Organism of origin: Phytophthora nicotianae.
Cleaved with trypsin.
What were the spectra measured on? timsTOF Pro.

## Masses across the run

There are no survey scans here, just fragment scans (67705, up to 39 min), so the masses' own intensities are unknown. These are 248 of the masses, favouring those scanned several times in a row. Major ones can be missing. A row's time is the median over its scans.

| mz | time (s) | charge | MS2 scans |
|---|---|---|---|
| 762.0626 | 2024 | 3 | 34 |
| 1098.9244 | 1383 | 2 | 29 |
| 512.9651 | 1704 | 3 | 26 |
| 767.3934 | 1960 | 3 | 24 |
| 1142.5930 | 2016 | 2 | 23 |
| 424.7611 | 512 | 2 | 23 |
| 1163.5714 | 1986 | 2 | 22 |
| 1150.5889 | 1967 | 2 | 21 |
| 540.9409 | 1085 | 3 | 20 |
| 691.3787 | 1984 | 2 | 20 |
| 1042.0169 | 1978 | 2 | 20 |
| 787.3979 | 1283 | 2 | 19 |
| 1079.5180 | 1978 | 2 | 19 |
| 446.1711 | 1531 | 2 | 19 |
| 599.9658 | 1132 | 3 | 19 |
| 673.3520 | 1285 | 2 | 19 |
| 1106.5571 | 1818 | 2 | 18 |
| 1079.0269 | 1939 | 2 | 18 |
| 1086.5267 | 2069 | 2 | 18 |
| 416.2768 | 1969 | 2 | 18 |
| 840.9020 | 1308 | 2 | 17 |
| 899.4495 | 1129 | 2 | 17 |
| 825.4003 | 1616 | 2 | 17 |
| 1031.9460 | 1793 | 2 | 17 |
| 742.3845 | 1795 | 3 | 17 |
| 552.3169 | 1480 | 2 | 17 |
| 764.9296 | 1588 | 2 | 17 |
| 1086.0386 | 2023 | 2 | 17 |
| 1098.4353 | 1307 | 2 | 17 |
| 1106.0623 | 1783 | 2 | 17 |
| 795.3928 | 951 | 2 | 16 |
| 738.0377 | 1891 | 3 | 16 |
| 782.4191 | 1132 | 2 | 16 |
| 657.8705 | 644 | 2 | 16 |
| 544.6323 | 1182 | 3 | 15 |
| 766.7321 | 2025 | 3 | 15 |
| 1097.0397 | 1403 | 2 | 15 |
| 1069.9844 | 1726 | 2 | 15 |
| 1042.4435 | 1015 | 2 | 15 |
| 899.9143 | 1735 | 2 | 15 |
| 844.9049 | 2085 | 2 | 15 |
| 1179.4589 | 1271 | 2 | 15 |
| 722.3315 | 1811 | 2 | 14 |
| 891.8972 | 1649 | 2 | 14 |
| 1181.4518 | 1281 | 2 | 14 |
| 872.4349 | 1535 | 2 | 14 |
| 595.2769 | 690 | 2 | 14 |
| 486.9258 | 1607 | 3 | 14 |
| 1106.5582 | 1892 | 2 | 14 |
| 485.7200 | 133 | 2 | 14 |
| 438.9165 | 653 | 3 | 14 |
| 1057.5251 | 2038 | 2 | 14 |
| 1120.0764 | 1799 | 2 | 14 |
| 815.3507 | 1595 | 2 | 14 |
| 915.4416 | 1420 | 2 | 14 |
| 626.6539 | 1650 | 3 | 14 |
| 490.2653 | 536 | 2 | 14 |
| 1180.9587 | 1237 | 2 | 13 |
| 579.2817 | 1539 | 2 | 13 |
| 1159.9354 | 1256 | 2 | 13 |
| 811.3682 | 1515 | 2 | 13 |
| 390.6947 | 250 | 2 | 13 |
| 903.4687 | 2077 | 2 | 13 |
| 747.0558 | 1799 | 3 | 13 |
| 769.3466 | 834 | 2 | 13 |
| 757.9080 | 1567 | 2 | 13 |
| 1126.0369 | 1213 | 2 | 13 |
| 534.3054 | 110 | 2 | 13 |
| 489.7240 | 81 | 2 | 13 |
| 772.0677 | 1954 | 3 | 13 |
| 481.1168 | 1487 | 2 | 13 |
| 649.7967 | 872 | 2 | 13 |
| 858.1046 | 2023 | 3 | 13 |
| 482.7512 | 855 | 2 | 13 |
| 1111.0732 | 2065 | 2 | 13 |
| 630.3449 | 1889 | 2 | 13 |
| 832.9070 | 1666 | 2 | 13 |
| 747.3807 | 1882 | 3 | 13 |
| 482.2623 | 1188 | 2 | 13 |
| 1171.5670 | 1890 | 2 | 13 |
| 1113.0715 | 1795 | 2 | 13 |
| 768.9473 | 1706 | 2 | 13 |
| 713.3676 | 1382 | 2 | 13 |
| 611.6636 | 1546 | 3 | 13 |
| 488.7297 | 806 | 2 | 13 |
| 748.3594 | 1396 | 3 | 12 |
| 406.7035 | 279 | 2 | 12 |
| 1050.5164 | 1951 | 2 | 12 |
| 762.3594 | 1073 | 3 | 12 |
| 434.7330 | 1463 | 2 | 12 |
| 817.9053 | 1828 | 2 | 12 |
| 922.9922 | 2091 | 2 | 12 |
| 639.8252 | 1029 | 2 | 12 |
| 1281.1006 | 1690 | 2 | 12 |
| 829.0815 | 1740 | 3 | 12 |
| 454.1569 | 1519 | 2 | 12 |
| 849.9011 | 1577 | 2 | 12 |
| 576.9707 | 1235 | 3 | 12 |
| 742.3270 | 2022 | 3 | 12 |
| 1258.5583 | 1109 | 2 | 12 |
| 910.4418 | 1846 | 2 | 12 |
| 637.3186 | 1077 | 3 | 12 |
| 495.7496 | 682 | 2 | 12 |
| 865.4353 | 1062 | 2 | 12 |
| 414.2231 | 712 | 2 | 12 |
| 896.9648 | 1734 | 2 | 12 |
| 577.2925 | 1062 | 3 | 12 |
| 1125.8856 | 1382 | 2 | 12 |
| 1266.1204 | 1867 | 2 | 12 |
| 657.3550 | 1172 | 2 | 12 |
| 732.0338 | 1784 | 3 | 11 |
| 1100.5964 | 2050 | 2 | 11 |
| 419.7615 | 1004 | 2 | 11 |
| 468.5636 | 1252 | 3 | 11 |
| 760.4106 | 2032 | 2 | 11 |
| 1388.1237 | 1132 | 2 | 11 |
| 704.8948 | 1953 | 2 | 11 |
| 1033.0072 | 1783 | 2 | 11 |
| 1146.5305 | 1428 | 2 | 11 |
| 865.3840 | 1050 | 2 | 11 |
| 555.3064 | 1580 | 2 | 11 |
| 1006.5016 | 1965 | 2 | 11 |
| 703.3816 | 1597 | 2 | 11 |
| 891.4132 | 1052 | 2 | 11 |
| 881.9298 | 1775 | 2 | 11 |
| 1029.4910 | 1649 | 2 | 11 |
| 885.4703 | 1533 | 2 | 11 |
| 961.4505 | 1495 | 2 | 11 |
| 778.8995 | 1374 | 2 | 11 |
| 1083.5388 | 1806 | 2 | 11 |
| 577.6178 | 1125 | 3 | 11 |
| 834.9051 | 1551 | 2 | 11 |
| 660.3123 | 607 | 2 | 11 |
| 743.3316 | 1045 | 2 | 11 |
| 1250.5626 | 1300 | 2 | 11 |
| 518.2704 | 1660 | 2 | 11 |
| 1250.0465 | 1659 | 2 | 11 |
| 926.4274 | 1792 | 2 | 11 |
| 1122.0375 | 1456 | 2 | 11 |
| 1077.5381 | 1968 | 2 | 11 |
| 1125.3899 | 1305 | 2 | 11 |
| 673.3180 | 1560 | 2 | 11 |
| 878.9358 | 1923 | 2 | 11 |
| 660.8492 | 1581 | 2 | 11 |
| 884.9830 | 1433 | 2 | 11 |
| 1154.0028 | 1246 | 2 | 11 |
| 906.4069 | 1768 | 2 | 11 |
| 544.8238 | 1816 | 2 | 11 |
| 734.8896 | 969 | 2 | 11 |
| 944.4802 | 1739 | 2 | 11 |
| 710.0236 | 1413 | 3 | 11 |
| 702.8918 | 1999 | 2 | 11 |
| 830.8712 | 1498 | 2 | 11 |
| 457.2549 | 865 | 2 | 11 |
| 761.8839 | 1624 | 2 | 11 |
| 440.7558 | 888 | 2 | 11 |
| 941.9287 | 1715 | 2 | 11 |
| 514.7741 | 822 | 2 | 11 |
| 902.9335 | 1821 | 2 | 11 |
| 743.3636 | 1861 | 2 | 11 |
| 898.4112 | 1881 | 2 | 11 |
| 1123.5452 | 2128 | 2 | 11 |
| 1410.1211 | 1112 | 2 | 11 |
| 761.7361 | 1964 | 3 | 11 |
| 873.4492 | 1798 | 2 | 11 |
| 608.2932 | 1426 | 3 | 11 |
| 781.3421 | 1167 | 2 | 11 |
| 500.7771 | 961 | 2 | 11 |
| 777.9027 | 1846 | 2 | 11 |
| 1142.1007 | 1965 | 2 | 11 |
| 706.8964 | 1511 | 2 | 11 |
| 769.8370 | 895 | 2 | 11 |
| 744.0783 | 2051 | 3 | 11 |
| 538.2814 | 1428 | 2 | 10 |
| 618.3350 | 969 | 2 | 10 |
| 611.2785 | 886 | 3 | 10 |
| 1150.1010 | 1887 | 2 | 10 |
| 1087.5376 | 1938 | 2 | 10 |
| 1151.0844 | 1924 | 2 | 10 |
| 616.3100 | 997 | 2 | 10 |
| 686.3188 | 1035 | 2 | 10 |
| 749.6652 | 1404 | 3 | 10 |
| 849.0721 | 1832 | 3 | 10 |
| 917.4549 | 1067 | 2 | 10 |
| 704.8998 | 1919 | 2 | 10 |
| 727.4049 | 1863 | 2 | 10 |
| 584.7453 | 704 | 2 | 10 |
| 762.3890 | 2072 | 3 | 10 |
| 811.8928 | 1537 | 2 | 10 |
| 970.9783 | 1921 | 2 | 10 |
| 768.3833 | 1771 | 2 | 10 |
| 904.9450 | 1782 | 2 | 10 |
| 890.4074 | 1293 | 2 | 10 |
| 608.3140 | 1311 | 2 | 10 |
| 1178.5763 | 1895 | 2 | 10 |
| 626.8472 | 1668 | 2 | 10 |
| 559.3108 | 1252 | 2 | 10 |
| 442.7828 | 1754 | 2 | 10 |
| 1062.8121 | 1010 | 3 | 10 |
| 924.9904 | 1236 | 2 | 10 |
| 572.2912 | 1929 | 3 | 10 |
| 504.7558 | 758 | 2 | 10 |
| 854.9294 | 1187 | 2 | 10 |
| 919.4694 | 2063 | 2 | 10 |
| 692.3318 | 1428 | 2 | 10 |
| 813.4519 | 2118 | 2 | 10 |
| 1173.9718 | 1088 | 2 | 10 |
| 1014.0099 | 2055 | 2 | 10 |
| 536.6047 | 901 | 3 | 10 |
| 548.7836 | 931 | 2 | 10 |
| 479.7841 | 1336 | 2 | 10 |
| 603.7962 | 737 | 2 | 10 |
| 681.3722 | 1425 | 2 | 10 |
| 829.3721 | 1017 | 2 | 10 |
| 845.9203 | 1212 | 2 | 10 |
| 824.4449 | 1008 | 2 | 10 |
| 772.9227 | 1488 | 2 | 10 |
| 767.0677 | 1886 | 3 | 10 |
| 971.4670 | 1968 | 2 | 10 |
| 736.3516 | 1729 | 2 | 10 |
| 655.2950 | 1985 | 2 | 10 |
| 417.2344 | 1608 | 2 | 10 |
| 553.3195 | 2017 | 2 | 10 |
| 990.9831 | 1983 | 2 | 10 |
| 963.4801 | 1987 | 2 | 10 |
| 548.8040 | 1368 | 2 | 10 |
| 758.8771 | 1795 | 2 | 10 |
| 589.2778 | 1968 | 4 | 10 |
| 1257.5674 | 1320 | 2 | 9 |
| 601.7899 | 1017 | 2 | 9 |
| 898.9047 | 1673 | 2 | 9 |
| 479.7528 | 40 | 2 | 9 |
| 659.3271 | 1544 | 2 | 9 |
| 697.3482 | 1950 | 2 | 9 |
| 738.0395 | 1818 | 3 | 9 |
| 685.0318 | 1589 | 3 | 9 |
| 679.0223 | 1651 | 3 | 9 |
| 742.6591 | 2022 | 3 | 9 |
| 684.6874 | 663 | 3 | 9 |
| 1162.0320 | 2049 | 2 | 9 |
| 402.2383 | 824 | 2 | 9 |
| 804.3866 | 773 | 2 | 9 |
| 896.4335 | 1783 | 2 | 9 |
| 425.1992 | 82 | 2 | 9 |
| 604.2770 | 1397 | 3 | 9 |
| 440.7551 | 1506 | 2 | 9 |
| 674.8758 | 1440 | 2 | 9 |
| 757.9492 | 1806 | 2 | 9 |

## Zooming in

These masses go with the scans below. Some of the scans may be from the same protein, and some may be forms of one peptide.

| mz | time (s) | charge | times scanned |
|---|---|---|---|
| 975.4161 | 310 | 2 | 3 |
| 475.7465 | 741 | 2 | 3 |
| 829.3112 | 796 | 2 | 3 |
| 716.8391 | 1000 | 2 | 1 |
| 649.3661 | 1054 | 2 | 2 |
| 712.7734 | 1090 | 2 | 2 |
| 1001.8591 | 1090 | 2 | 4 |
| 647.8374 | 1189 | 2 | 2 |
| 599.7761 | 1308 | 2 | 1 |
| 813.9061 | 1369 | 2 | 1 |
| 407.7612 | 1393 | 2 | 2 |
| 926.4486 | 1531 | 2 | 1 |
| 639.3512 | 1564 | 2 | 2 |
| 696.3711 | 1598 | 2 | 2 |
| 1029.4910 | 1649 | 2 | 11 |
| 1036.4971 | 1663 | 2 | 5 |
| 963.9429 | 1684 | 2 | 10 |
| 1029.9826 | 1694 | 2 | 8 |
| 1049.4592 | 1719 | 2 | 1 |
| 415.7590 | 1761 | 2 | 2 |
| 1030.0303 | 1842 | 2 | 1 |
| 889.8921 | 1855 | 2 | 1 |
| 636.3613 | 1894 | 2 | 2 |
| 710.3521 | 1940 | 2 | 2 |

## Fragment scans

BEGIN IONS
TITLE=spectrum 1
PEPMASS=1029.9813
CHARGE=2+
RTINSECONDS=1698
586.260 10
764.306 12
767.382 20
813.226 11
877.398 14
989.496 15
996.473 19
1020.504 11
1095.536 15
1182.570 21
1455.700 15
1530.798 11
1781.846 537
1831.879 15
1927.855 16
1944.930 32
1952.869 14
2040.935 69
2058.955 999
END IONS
Marked peaks: y7 767.38, y9 +N[Deamidated]N 996.47, y10 +V 1095.54, y11 +S 1182.57, y13 +C[Carbamidomethyl]I 1455.70, y17 1781.85, y18 +Y 1944.93, b7 764.31, b8 +I 877.40, y18-NH3 1927.86, b6-H2O 586.26, prec 2058.96
Potential peptides: {"NYPGTAC[Carbamidomethyl]ISVN[Deamidated]NYGDVVSK": "45%", "NYPGTAC[Carbamidomethyl]ISVNN[Deamidated]YGDVVSK": "40%"}
The site of the modification is ambiguous.
Source protein: Tenascin-X (AM587_10013339, W2J8M9)

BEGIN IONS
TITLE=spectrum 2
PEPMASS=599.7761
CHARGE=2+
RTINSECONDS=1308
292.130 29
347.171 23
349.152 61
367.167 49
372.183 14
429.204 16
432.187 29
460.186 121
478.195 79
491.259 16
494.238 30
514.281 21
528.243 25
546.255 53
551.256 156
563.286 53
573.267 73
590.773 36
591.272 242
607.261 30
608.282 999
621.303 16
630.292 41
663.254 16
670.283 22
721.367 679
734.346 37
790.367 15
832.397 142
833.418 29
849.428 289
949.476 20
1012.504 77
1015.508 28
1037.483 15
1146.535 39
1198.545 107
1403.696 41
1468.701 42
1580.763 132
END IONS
Marked peaks: y3 +DGR 347.17, y4 +F 494.24, y5 +G 551.26, y6 +G 608.28, y7 +L 721.37, y8 +Q 849.43, y9 +Y 1012.50, b4 478.20, b5 +L 591.27, y8-NH3 832.40, b4-H2O 460.19, b5-H2O 573.27, b6-H2O 630.29, a5 563.29, prec-H2O++ 590.77, int. YQ 292.13, int. GYQ 349.15
Potential peptides: {"EGYQLGGFDGR": "99%"}
Source protein: Jacalin-type lectin domain-containing protein (AM587_10004065, A0A0W8AY15)

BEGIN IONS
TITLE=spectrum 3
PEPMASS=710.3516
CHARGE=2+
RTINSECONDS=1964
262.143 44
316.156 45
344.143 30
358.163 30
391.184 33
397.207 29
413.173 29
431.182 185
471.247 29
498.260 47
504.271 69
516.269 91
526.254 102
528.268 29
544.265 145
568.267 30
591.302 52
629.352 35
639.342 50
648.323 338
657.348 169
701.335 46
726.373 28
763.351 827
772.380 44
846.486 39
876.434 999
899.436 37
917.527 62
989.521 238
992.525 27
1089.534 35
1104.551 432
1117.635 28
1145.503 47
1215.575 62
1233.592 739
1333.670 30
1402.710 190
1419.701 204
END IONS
Marked peaks: y2 +DK 262.14, y3 +E 391.18, y4 +L 504.27, y5 +S 591.30, y6 +G 648.32, y7 +D 763.35, y8 +L 876.43, y9 +L 989.52, y10 +D 1104.55, y11 +E 1233.59, b3 +SVE 316.16, b4 +D 431.18, b5 +L 544.27, b6 +L 657.35, b7 +D 772.38, y11-H2O 1215.58, b4-H2O 413.17, b5-H2O 526.25, b6-H2O 639.34, a5 516.27, a6 629.35, prec-H2O++ 701.34, prec 1419.70, int. EDL 358.16, int. EDLL 471.25
Potential peptides: {"SVEDLLDGSLEDK": "99%"}
Source protein: Chaperone protein DnaJ (AM588_10003568, A0A0W8CZI7)

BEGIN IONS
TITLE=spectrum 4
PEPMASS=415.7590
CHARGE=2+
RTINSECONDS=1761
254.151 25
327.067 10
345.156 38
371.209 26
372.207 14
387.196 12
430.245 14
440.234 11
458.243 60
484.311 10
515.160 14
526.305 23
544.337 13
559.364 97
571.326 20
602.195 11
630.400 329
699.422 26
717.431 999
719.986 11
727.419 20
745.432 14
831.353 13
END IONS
Marked peaks: y4 559.36, y5 +A 630.40, y6 +S 717.43, b4 458.24, b5 +L 571.33, y6-H2O 699.42, b3-H2O 254.15, b4-H2O 440.23, a4 430.25, int. SAW 345.16, int. AWL 371.21
Potential peptides: {"LSAWLLK": "99%"}
Source protein: Hsp70-like protein (L914_04541, W2LM39)

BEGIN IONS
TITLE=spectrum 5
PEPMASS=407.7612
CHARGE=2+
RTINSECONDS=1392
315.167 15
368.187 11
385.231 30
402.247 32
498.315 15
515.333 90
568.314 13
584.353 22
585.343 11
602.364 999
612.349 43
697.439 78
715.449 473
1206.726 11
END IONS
Marked peaks: y3 +NLR 402.25, y4 +I 515.33, y5 +S 602.36, y6 +L 715.45, y5-H2O 584.35, y5-NH3 585.34, y6-H2O 697.44, int. SIN 315.17
Potential peptides: {"VLSINLR": "95%"}
Source protein: Jacalin-type lectin domain-containing protein (AM587_10004065, A0A0W8AY15)

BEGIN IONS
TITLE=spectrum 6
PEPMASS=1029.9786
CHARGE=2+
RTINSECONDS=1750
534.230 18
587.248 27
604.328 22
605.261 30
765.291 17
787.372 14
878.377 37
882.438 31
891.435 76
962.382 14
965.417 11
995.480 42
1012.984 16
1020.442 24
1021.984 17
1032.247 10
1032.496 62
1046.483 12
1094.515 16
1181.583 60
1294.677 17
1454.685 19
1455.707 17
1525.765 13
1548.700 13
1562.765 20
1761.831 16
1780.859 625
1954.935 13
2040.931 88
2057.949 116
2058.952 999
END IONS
Marked peaks: y6 604.33, y9 +NNY 995.48, y11 +SV 1181.58, y12 +I 1294.68, y13 +C[Carbamidomethyl] 1454.69, y17 1780.86, b5 534.23, b6 +A 605.26, b7 +C[Carbamidomethyl] 765.29, b8 +I 878.38, b9 +S 965.42, b6-H2O 587.25, prec 2058.95
Potential peptides: {"N[Deamidated]YPGTAC[Carbamidomethyl]ISVNNYGDVVSK": "80%"}
Source protein: Tenascin-X (AM587_10013339, W2J8M9), if the peptide is right

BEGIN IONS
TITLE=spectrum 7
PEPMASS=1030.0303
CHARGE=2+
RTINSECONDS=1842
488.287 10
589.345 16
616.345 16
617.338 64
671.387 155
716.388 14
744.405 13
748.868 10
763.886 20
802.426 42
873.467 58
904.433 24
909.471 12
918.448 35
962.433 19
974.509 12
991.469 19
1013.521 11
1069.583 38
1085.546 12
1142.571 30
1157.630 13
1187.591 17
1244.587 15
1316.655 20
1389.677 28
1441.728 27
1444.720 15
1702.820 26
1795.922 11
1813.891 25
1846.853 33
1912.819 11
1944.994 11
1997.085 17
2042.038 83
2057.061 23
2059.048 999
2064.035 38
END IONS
Marked peaks: y10 1085.55, y11 +G 1142.57, y14 +PTT 1441.73, y16 +NF 1702.82, b5 617.34
Potential peptides: {"EILNFPTTGPAPSSEEIQK at M+1": "60%"}
Source protein: Ammonium transporter 1 (AM588_10006313, A0A0W8DK41), if the peptide is right

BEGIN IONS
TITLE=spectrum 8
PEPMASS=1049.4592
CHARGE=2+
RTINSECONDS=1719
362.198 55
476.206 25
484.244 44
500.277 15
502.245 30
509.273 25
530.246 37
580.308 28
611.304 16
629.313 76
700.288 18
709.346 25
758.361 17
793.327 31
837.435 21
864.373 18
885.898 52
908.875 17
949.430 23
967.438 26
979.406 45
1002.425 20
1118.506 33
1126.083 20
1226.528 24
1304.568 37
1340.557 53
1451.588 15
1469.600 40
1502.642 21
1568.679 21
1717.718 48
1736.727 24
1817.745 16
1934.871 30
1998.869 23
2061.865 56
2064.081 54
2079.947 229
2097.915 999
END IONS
Marked peaks: y4 362.20, y5 +F 509.27, y6 +A 580.31, y7 +E 709.35, y9 +EE 967.44, y12 +DEE 1340.56, y13 +E 1469.60, y14 +V 1568.68, y17++ +TDL 949.43, b5 530.25, b6 +V 629.31, b7 +E 758.36, b9 +DE 1002.43, b15 1736.73, y13-H2O 1451.59, b6-H2O 611.30, prec 2097.92
Potential peptides: {"EATDLVEDEEEEEAFGSAK": "99%"}
Source protein: Chaperone protein DnaJ (AM588_10003568, A0A0W8CZI7)

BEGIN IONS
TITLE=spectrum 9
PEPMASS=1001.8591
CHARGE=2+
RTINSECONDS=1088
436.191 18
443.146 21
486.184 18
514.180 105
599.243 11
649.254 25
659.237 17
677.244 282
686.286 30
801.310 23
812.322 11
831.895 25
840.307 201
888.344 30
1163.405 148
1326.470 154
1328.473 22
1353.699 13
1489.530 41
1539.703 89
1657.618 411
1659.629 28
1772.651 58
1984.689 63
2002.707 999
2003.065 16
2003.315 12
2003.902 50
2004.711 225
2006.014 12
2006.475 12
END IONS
Marked peaks: y3 +C[Carbamidomethyl]EK 436.19, y5 +SY 686.29, y6 +D 801.31, y7 +S 888.34, y9 +C[Carbamidomethyl]D 1163.41, y10 +Y 1326.47, y11 +Y 1489.53, y13 +PA 1657.62, y14 +D 1772.65, b4 443.15, b5 +A 514.18, b6 +Y 677.24, b7 +Y 840.31, b6-H2O 659.24, a5 486.18, prec 2002.71
Potential peptides: {"DDDPAYYC[Carbamidomethyl]DSDSYC[Carbamidomethyl]EK": "99%"}
Source protein: Tenascin-X (AM587_10013339, W2J8M9)

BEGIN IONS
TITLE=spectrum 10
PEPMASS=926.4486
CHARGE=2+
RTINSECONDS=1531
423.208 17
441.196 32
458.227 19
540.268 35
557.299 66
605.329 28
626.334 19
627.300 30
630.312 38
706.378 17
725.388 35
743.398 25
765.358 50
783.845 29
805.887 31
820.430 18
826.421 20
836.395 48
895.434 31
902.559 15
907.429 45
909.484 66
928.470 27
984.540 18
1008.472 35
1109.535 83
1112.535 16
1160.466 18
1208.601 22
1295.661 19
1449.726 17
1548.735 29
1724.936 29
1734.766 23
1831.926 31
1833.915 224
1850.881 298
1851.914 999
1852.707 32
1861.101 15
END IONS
Marked peaks: y6 605.33, y7 +C[Carbamidomethyl] 765.36, y8 +A 836.40, y9 +A 907.43, y10 +T 1008.47, y11 +T 1109.54, y12 +V 1208.60, y16++ 805.89, b4 458.23, b5 +V 557.30, b7 +SV 743.40, b4-NH3 441.20, b5-NH3 540.27, b6-NH3 627.30, b7-H2O 725.39, b8-H2O 826.42, b9-NH3 928.47, prec 1851.91
Potential peptides: {"QLTDVSVTTAAC[Carbamidomethyl]ISSGNK": "90%"}
Source protein: Hsp70-like protein (L914_04541, W2LM39)

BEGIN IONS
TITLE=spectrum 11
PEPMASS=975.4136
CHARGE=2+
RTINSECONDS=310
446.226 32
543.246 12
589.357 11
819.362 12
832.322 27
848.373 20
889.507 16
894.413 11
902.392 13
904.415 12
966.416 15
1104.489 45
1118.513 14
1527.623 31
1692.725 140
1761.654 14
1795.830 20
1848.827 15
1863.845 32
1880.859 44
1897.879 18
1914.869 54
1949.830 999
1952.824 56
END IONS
Marked peaks: y4 446.23, y7 +C[Propionamide]QA 819.36, y10 +PTT 1118.51, y15 1692.73, b6 543.25, b8 +C[Carbamidomethyl]E 832.32, y8-H2O 902.39, prec-H2O++ 966.42, prec 1949.83
Potential peptides: {"AADPSTC[Carbamidomethyl]EPTTC[Propionamide]QAPDSK": "40%"}
Source protein: Tenascin-X (AM587_10013339, W2J8M9), if the peptide is right

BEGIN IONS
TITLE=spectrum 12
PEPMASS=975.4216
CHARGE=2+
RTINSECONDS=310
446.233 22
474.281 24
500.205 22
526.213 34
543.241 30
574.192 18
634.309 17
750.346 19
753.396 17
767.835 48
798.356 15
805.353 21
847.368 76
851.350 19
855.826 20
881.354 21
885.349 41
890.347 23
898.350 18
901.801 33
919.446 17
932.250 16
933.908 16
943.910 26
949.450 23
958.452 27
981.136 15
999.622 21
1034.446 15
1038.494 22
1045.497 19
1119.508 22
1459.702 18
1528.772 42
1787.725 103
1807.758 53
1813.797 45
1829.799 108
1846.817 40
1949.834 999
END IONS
Marked peaks: y4 446.23, y7 +C[Carbamidomethyl]QA 805.35, y16 1807.76, b6 543.24, prec 1949.83
Potential peptides: {"AADPSTC[Propionamide]EPTTC[Carbamidomethyl]QAPDSK": "35%"}
Source protein: Tenascin-X (AM587_10013339, W2J8M9), if the peptide is right

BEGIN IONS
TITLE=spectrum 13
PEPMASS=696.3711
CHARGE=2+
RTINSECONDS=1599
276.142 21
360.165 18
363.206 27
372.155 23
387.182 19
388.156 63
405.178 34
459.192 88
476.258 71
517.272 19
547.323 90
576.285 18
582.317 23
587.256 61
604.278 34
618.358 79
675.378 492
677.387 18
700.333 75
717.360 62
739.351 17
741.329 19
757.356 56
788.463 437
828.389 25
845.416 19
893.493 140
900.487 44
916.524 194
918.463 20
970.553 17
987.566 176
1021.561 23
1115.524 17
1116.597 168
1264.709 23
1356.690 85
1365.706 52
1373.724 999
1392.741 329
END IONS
Marked peaks: y5 547.32, y6 +A 618.36, y7 +G 675.38, y8 +L 788.46, y9 +Q 916.52, y10 +A 987.57, y11 +E 1116.60, b3 +QFE 405.18, b5 +AQ 604.28, b6 +L 717.36, b8 +GA 845.42, b3-NH3 388.16, b4-NH3 459.19, b5-NH3 587.26, b6-NH3 700.33, b7-NH3 757.36, b8-NH3 828.39
Potential peptides: {"QFEAQLGAAITSR": "99%"}
Source protein: Hsp70-like protein (L914_04541, W2LM39)

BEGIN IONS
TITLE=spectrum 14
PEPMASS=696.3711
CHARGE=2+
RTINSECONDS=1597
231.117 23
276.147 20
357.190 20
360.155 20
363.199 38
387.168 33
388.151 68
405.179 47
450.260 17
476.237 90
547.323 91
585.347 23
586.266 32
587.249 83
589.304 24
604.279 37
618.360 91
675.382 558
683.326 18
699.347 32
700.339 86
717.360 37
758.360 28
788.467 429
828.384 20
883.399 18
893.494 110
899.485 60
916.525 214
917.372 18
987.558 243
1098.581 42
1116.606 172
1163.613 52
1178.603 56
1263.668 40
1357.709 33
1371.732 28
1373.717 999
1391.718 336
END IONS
The same precursor as scan 13 and at about the same time. Shared peaks include that scan's b6, y5, y6, y7, y8, y9, y10 and y11.
Marked peaks: y3 +TSR 363.20, y5 +AI 547.32, y6 +A 618.36, y7 +G 675.38, y8 +L 788.47, y9 +Q 916.53, y10 +A 987.56, y11 +E 1116.61, y12 +F 1263.67, b3 +QFE 405.18, b5 +AQ 604.28, b6 +L 717.36, b3-H2O 387.17, b3-NH3 388.15, b5-H2O 586.27, b5-NH3 587.25, b6-H2O 699.35, b6-NH3 700.34
Potential peptides: {"QFEAQLGAAITSR": "99%"}
Source protein: Hsp70-like protein (L914_04541, W2LM39)

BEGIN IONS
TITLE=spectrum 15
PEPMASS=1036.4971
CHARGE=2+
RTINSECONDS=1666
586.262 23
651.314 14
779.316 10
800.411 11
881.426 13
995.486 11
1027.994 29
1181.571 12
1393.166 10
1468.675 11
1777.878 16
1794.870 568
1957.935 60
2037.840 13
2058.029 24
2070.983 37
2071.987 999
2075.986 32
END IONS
Marked peaks: y8 881.43, y9 +N 995.49, y11 +SV 1181.57, y17 1794.87, y18 +Y 1957.94, b13 1468.68, y17-NH3 1777.88, b6-H2O 586.26, prec-NH3++ 1027.99, prec 2071.99
Potential peptides: {"NYPGTAC[Propionamide]ISVNNYGDVVSK": "35%"}
Source protein: Tenascin-X (AM587_10013339, W2J8M9), if the peptide is right

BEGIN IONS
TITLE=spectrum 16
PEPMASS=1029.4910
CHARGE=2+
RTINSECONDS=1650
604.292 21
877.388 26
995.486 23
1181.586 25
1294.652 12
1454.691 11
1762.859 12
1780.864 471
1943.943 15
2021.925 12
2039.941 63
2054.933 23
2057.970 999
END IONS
Marked peaks: y9 995.49, y11 +SV 1181.59, y12 +I 1294.65, y13 +C[Carbamidomethyl] 1454.69, y17 1780.86, y18 +Y 1943.94, b8 877.39, y17-H2O 1762.86, prec 2057.97
Potential peptides: {"NYPGTAC[Carbamidomethyl]ISVNNYGDVVSK": "90%"}
Source protein: Tenascin-X (AM587_10013339, W2J8M9)

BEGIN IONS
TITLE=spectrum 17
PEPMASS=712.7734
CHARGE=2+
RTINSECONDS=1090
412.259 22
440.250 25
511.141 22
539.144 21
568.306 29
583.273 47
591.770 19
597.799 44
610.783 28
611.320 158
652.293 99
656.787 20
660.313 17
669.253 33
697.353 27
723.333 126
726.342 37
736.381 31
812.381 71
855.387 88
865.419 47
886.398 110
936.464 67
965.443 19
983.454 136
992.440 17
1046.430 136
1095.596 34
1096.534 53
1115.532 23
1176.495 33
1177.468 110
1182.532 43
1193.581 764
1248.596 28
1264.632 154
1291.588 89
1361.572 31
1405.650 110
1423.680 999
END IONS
Marked peaks: y6 652.29, y7 +A 723.33, y8 +Y 886.40, y9 +C[Carbamidomethyl] 1046.43, y10 +M 1177.47, y11++ +C[Carbamidomethyl] 669.25, b4 539.14
Potential peptides: {"SC[Carbamidomethyl]MC[Carbamidomethyl]YAGFEGDK": "99%"}
Source protein: Tenascin-X (AM587_10013339, W2J8M9)

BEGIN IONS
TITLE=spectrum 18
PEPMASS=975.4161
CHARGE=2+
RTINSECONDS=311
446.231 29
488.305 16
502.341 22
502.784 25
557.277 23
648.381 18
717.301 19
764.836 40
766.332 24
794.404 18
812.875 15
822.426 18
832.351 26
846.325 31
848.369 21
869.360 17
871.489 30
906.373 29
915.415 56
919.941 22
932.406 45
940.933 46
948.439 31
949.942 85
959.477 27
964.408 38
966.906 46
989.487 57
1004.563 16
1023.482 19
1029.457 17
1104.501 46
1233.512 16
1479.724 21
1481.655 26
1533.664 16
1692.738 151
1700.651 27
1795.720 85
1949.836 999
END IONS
Marked peaks: y4 446.23, y10 1104.50, y15 1692.74, b7 717.30, b8 +E 846.33, prec-NH3++ 966.91, prec 1949.84
Potential peptides: {"AADPSTC[Propionamide]EPTTC[Carbamidomethyl]QAPDSK": "35%"}
Source protein: Tenascin-X (AM587_10013339, W2J8M9), if the peptide is right

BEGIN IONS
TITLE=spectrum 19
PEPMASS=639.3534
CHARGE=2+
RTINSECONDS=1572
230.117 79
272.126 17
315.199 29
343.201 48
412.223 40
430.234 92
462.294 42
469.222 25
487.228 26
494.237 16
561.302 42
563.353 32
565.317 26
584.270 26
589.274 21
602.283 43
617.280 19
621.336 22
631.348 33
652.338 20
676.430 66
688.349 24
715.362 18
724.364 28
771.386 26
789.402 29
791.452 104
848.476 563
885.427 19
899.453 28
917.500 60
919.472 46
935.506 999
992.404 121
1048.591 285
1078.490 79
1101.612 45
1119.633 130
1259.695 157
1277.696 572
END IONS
Marked peaks: nothing assigned
Potential peptides: not identified

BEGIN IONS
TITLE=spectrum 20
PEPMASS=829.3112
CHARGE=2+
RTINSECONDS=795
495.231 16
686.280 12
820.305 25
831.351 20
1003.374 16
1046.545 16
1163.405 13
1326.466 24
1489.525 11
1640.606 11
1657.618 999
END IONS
Relative to scan 9, this peptide measures about 345.10 Da lighter. Shared peaks include scan 9's y5, y9, y10 and y11.
Marked peaks: y5 686.28, y8 +DSD 1003.37, y9 +C[Carbamidomethyl] 1163.41, y10 +Y 1326.47, y11 +Y 1489.53, b4 495.23, prec-H2O++ 820.31, prec 1657.62
Potential peptides: {"PAYYC[Carbamidomethyl]DSDSYC[Carbamidomethyl]EK": "90%"}
Source protein: Tenascin-X (AM587_10013339, W2J8M9)

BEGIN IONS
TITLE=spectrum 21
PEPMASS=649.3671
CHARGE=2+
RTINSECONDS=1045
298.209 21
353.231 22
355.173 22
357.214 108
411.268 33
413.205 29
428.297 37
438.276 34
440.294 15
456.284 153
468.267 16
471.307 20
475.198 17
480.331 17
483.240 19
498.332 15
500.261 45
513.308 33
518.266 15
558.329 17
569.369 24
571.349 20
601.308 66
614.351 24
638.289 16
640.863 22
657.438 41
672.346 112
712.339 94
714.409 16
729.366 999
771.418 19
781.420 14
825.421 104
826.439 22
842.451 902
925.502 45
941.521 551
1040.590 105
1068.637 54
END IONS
Marked peaks: nothing assigned
Potential peptides: unknown

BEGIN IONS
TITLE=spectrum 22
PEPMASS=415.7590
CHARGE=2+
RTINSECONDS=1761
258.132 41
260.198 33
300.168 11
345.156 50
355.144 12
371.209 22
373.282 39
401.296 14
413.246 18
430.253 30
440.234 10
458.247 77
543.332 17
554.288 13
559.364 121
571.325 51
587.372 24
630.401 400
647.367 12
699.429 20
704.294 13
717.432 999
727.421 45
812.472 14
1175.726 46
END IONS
The same precursor as scan 4 and at about the same time. Recurring here: that scan's b4, b5, y4, y5 and y6.
Marked peaks: y2 +LK 260.20, y3 +L 373.28, y4 +W 559.36, y5 +A 630.40, y6 +S 717.43, b4 458.25, b5 +L 571.33, y6-H2O 699.43, b4-H2O 440.23, a5 543.33, int. SAW 345.16, int. AWL 371.21
Potential peptides: {"LSAWLLK": "99%"}
Source protein: Hsp70-like protein (L914_04541, W2LM39)

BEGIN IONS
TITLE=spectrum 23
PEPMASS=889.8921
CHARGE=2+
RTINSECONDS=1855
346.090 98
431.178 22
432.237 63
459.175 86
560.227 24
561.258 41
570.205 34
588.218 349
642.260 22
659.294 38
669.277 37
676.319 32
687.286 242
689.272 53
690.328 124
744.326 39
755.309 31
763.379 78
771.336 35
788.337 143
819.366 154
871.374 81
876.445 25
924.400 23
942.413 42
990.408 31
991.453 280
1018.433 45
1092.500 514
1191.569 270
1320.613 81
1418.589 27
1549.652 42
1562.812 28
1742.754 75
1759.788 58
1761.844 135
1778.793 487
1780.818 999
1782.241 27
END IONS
Marked peaks: y3 +AWR 432.24, y5 +EE 690.33, y6 +E 819.37, y8 +TA 991.45, y9 +T 1092.50, y10 +V 1191.57, y11 +E 1320.61, b3 +DDD 346.09, b4 +L 459.18, b5 +E 588.22, b6 +V 687.29, b7 +T 788.34, b13 1418.59, b5-H2O 570.21, b6-H2O 669.28, b8-H2O 871.37, b9-H2O 942.41, a4 431.18, a5 560.23, a6 659.29
Potential peptides: {"DDDLEVTTAEEEAWR": "99%"}
Source protein: Chaperone protein DnaJ (AM588_10003568, A0A0W8CZI7)

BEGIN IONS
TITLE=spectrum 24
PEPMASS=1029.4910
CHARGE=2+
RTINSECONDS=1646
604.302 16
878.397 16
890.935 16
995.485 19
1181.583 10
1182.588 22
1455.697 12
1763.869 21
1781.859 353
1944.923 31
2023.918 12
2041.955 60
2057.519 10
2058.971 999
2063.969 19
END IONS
Marked peaks: y9 995.49, y11 +SV 1181.58, y17++ 890.94
Potential peptides: {"NYPGTAC[Carbamidomethyl]ISVNNYGDVVSK": "60%"}
Source protein: Tenascin-X (AM587_10013339, W2J8M9), if the peptide is right

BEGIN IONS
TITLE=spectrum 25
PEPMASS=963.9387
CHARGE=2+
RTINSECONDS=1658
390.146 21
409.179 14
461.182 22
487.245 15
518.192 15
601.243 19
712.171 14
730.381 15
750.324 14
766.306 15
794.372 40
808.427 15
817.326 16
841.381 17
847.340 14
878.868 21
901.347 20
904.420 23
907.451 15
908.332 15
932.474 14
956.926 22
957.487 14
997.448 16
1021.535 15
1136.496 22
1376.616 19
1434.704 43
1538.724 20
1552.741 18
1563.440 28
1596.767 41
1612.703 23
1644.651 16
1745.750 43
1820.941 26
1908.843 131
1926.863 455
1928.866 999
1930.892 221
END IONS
Marked peaks: nothing assigned
Potential peptides: not identified

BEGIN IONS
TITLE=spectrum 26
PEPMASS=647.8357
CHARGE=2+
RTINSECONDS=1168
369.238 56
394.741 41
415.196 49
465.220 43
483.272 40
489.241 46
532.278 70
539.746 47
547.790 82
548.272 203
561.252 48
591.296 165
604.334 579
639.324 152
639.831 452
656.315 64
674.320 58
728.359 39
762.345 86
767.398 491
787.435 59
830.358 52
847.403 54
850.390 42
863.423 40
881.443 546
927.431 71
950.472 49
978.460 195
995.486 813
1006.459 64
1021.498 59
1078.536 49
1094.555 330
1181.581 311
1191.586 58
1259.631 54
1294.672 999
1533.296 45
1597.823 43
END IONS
Marked peaks: y6 604.33, y7 +Y 767.40, y8 +N 881.44, y9 +N 995.49, y10 +V 1094.56, y11 +S 1181.58, y11++ 591.30, y8-H2O 863.42, y9-NH3 978.46, y9-H2O++ 489.24, b6-NH3 674.32, prec-NH3++ 639.32, prec 1294.67, int. SVNN 415.20
Potential peptides: {"ISVNNYGDVVSK": "99%"}
Source protein: Tenascin-X (AM587_10013339, W2J8M9)

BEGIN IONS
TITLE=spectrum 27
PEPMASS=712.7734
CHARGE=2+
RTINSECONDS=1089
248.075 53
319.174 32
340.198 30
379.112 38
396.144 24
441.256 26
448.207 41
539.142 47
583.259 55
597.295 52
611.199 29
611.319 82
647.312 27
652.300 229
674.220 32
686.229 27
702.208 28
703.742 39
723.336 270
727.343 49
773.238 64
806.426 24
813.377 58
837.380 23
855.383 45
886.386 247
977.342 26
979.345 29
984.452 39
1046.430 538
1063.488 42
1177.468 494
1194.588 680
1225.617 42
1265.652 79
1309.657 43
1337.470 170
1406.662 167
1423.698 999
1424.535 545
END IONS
The same precursor as scan 17 and at about the same time. Recurring here: that scan's b4, y6, y7, y8, y9 and y10.
Marked peaks: y4 448.21, y6 +GF 652.30, y7 +A 723.34, y8 +Y 886.39, y9 +C[Carbamidomethyl] 1046.43, y10 +M 1177.47, b3 +SC[Carbamidomethyl]M 379.11, b4 +C[Carbamidomethyl] 539.14, b5 +Y 702.21, b6 +A 773.24, b8 +GF 977.34, prec 1424.54
Potential peptides: {"SC[Carbamidomethyl]MC[Carbamidomethyl]YAGFEGDK": "99%"}
Source protein: Tenascin-X (AM587_10013339, W2J8M9)

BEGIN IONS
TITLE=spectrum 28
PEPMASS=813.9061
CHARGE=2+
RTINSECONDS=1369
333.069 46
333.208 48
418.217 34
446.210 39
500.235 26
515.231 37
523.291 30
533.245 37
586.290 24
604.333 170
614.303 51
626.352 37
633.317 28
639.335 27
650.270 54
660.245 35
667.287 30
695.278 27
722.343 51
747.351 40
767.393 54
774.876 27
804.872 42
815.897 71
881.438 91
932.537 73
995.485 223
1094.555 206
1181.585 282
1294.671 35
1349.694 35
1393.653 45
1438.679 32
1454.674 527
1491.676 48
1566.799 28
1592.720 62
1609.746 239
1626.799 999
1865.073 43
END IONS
Against scan 26, the neutral mass is about 332.14 Da heavier. The peaks in common include scan 26's y6, y7, y8, y9, y10 and y11.
Marked peaks: y6 604.33, y7 +Y 767.39, y8 +N 881.44, y9 +N 995.49, y10 +V 1094.56, y11 +S 1181.59, y12 +I 1294.67, b4 446.21, b5 +S 533.25, b13 1393.65, y12-NH3++ 639.34, b5-H2O 515.23, b6-H2O 614.30, a4 418.22
Potential peptides: {"TAC[Carbamidomethyl]ISVNNYGDVVSK": "90%"}
Source protein: Tenascin-X (AM587_10013339, W2J8M9)

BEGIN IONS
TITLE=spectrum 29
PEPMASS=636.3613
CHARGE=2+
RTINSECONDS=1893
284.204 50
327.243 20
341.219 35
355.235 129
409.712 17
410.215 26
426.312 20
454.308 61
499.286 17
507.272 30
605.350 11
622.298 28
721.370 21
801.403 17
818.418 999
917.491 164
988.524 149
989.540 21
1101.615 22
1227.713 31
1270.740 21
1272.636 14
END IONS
Marked peaks: y4 507.27, y5 +D 622.30, y6 +V 721.37, y7 +P 818.42, y7++ 409.71, y8 +V 917.49, y9 +A 988.52, y10 +I 1101.62, b3 +AVI 284.20, b4 +A 355.24, b5 +V 454.31, y7-NH3 801.40, a4 327.24, a5 426.31
Potential peptides: {"AVIAVPVDFNAR": "99%"}
Source protein: Hsp70-like protein (L914_04541, W2LM39)

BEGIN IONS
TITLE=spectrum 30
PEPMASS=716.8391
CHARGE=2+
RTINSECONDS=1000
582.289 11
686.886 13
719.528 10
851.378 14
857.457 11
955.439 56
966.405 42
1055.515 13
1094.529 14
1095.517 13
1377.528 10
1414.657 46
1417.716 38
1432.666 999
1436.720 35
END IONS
Marked peaks: y7 851.38, y8 +D 966.41, b5 582.29, prec 1432.67
Potential peptides: {"[Gln->pyro-Glu]-QQVKDEEDLSMK": "60%"}
Source protein: Chaperone protein DnaJ (AM588_10003568, A0A0W8CZI7), if the peptide is right

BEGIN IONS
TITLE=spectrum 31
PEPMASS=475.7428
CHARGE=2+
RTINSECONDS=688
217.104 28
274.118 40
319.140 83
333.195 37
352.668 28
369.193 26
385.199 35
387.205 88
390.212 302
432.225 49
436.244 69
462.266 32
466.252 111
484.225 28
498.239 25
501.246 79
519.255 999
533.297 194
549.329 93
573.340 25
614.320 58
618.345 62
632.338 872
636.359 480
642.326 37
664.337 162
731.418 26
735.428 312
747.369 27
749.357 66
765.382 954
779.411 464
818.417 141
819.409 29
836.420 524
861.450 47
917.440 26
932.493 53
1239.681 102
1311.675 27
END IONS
Marked peaks: y4 390.21, y5 +E 519.26, y6 +I 632.34, y7 +F 779.41, b3 +GNF 319.14, b4 +I 432.23, y5-H2O 501.25, y6-H2O 614.32
Potential peptides: {"GNFIEGGTR": "85%"}
Source protein: Jacalin-type lectin domain-containing protein (AM587_10004065, A0A0W8AY15)
Further peaks fit a co-eluting peptide: DTVSLTTSK/2 at m/z 476.25, with y4 436.24, y5 549.33, y6 636.36, y7 735.43

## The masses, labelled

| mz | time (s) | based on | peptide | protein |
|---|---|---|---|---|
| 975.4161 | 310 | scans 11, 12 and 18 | AADPSTC[Carbamidomethyl]EPTTC[Propionamide]QAPDSK (only a guess) | Tenascin-X (W2J8M9), if the peptide is right |
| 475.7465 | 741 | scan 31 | GNFIEGGTR | Jacalin-type lectin domain-containing protein (A0A0W8AY15) |
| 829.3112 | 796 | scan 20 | PAYYC[Carbamidomethyl]DSDSYC[Carbamidomethyl]EK | Tenascin-X (W2J8M9) |
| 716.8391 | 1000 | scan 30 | [Gln->pyro-Glu]-QQVKDEEDLSMK (uncertain) | Chaperone protein DnaJ (A0A0W8CZI7), if the peptide is right |
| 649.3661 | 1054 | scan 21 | not assigned | - |
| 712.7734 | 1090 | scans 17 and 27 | SC[Carbamidomethyl]MC[Carbamidomethyl]YAGFEGDK | Tenascin-X (W2J8M9) |
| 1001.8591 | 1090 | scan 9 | DDDPAYYC[Carbamidomethyl]DSDSYC[Carbamidomethyl]EK | Tenascin-X (W2J8M9) |
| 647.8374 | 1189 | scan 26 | ISVNNYGDVVSK | Tenascin-X (W2J8M9) |
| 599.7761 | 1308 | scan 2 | EGYQLGGFDGR | Jacalin-type lectin domain-containing protein (A0A0W8AY15) |
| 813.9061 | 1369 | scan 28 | TAC[Carbamidomethyl]ISVNNYGDVVSK | Tenascin-X (W2J8M9) |
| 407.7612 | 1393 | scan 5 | VLSINLR | Jacalin-type lectin domain-containing protein (A0A0W8AY15) |
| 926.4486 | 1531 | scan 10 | QLTDVSVTTAAC[Carbamidomethyl]ISSGNK | Hsp70-like protein (W2LM39) |
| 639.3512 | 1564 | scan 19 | not assigned | - |
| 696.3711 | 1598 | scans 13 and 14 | QFEAQLGAAITSR | Hsp70-like protein (W2LM39) |
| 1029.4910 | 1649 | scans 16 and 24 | NYPGTAC[Carbamidomethyl]ISVNNYGDVVSK | Tenascin-X (W2J8M9) |
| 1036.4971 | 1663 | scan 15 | NYPGTAC[Propionamide]ISVNNYGDVVSK (only a guess) | Tenascin-X (W2J8M9), if the peptide is right |
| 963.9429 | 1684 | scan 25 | not assigned | - |
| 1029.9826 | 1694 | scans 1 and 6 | N[Deamidated]YPGTAC[Carbamidomethyl]ISVNNYGDVVSK (uncertain) | Tenascin-X (W2J8M9), if the peptide is right |
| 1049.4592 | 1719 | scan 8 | EATDLVEDEEEEEAFGSAK | Chaperone protein DnaJ (A0A0W8CZI7) |
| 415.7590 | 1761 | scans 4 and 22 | LSAWLLK | Hsp70-like protein (W2LM39) |
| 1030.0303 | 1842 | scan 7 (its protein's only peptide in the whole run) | EILNFPTTGPAPSSEEIQK at M+1 (uncertain) | Ammonium transporter 1 (A0A0W8DK41), if the peptide is right (rests on one peptide) |
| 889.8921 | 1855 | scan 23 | DDDLEVTTAEEEAWR | Chaperone protein DnaJ (A0A0W8CZI7) |
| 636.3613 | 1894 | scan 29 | AVIAVPVDFNAR | Hsp70-like protein (W2LM39) |
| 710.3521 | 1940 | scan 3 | SVEDLLDGSLEDK | Chaperone protein DnaJ (A0A0W8CZI7) |

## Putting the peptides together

- Scans 1, 9, 16, 17, 20, 26, 27 and 28: 6 peptides of Tenascin-X (AM587_10013339, W2J8M9). These scans cover residues 21-55 and 234-245 of its 407 residues. Scans 6, 11, 12, 15, 18 and 24 may belong here too.
- Scans 2, 5 and 31: 3 peptides of Jacalin-type lectin domain-containing protein (AM587_10004065, A0A0W8AY15). These scans cover residues 45-51, 120-128 and 139-149 of its 168 residues.
- Scans 3, 8 and 23: 3 peptides of Chaperone protein DnaJ (AM588_10003568, A0A0W8CZI7). These scans cover residues 460-472, 478-492 and 538-556 of its 691 residues. Scan 30 may belong here too.
- Scans 4, 10, 13, 14, 22 and 29: 4 peptides of Hsp70-like protein (L914_04541, W2LM39). These scans cover residues 196-207, 290-309 and 342-359 of its 449 residues.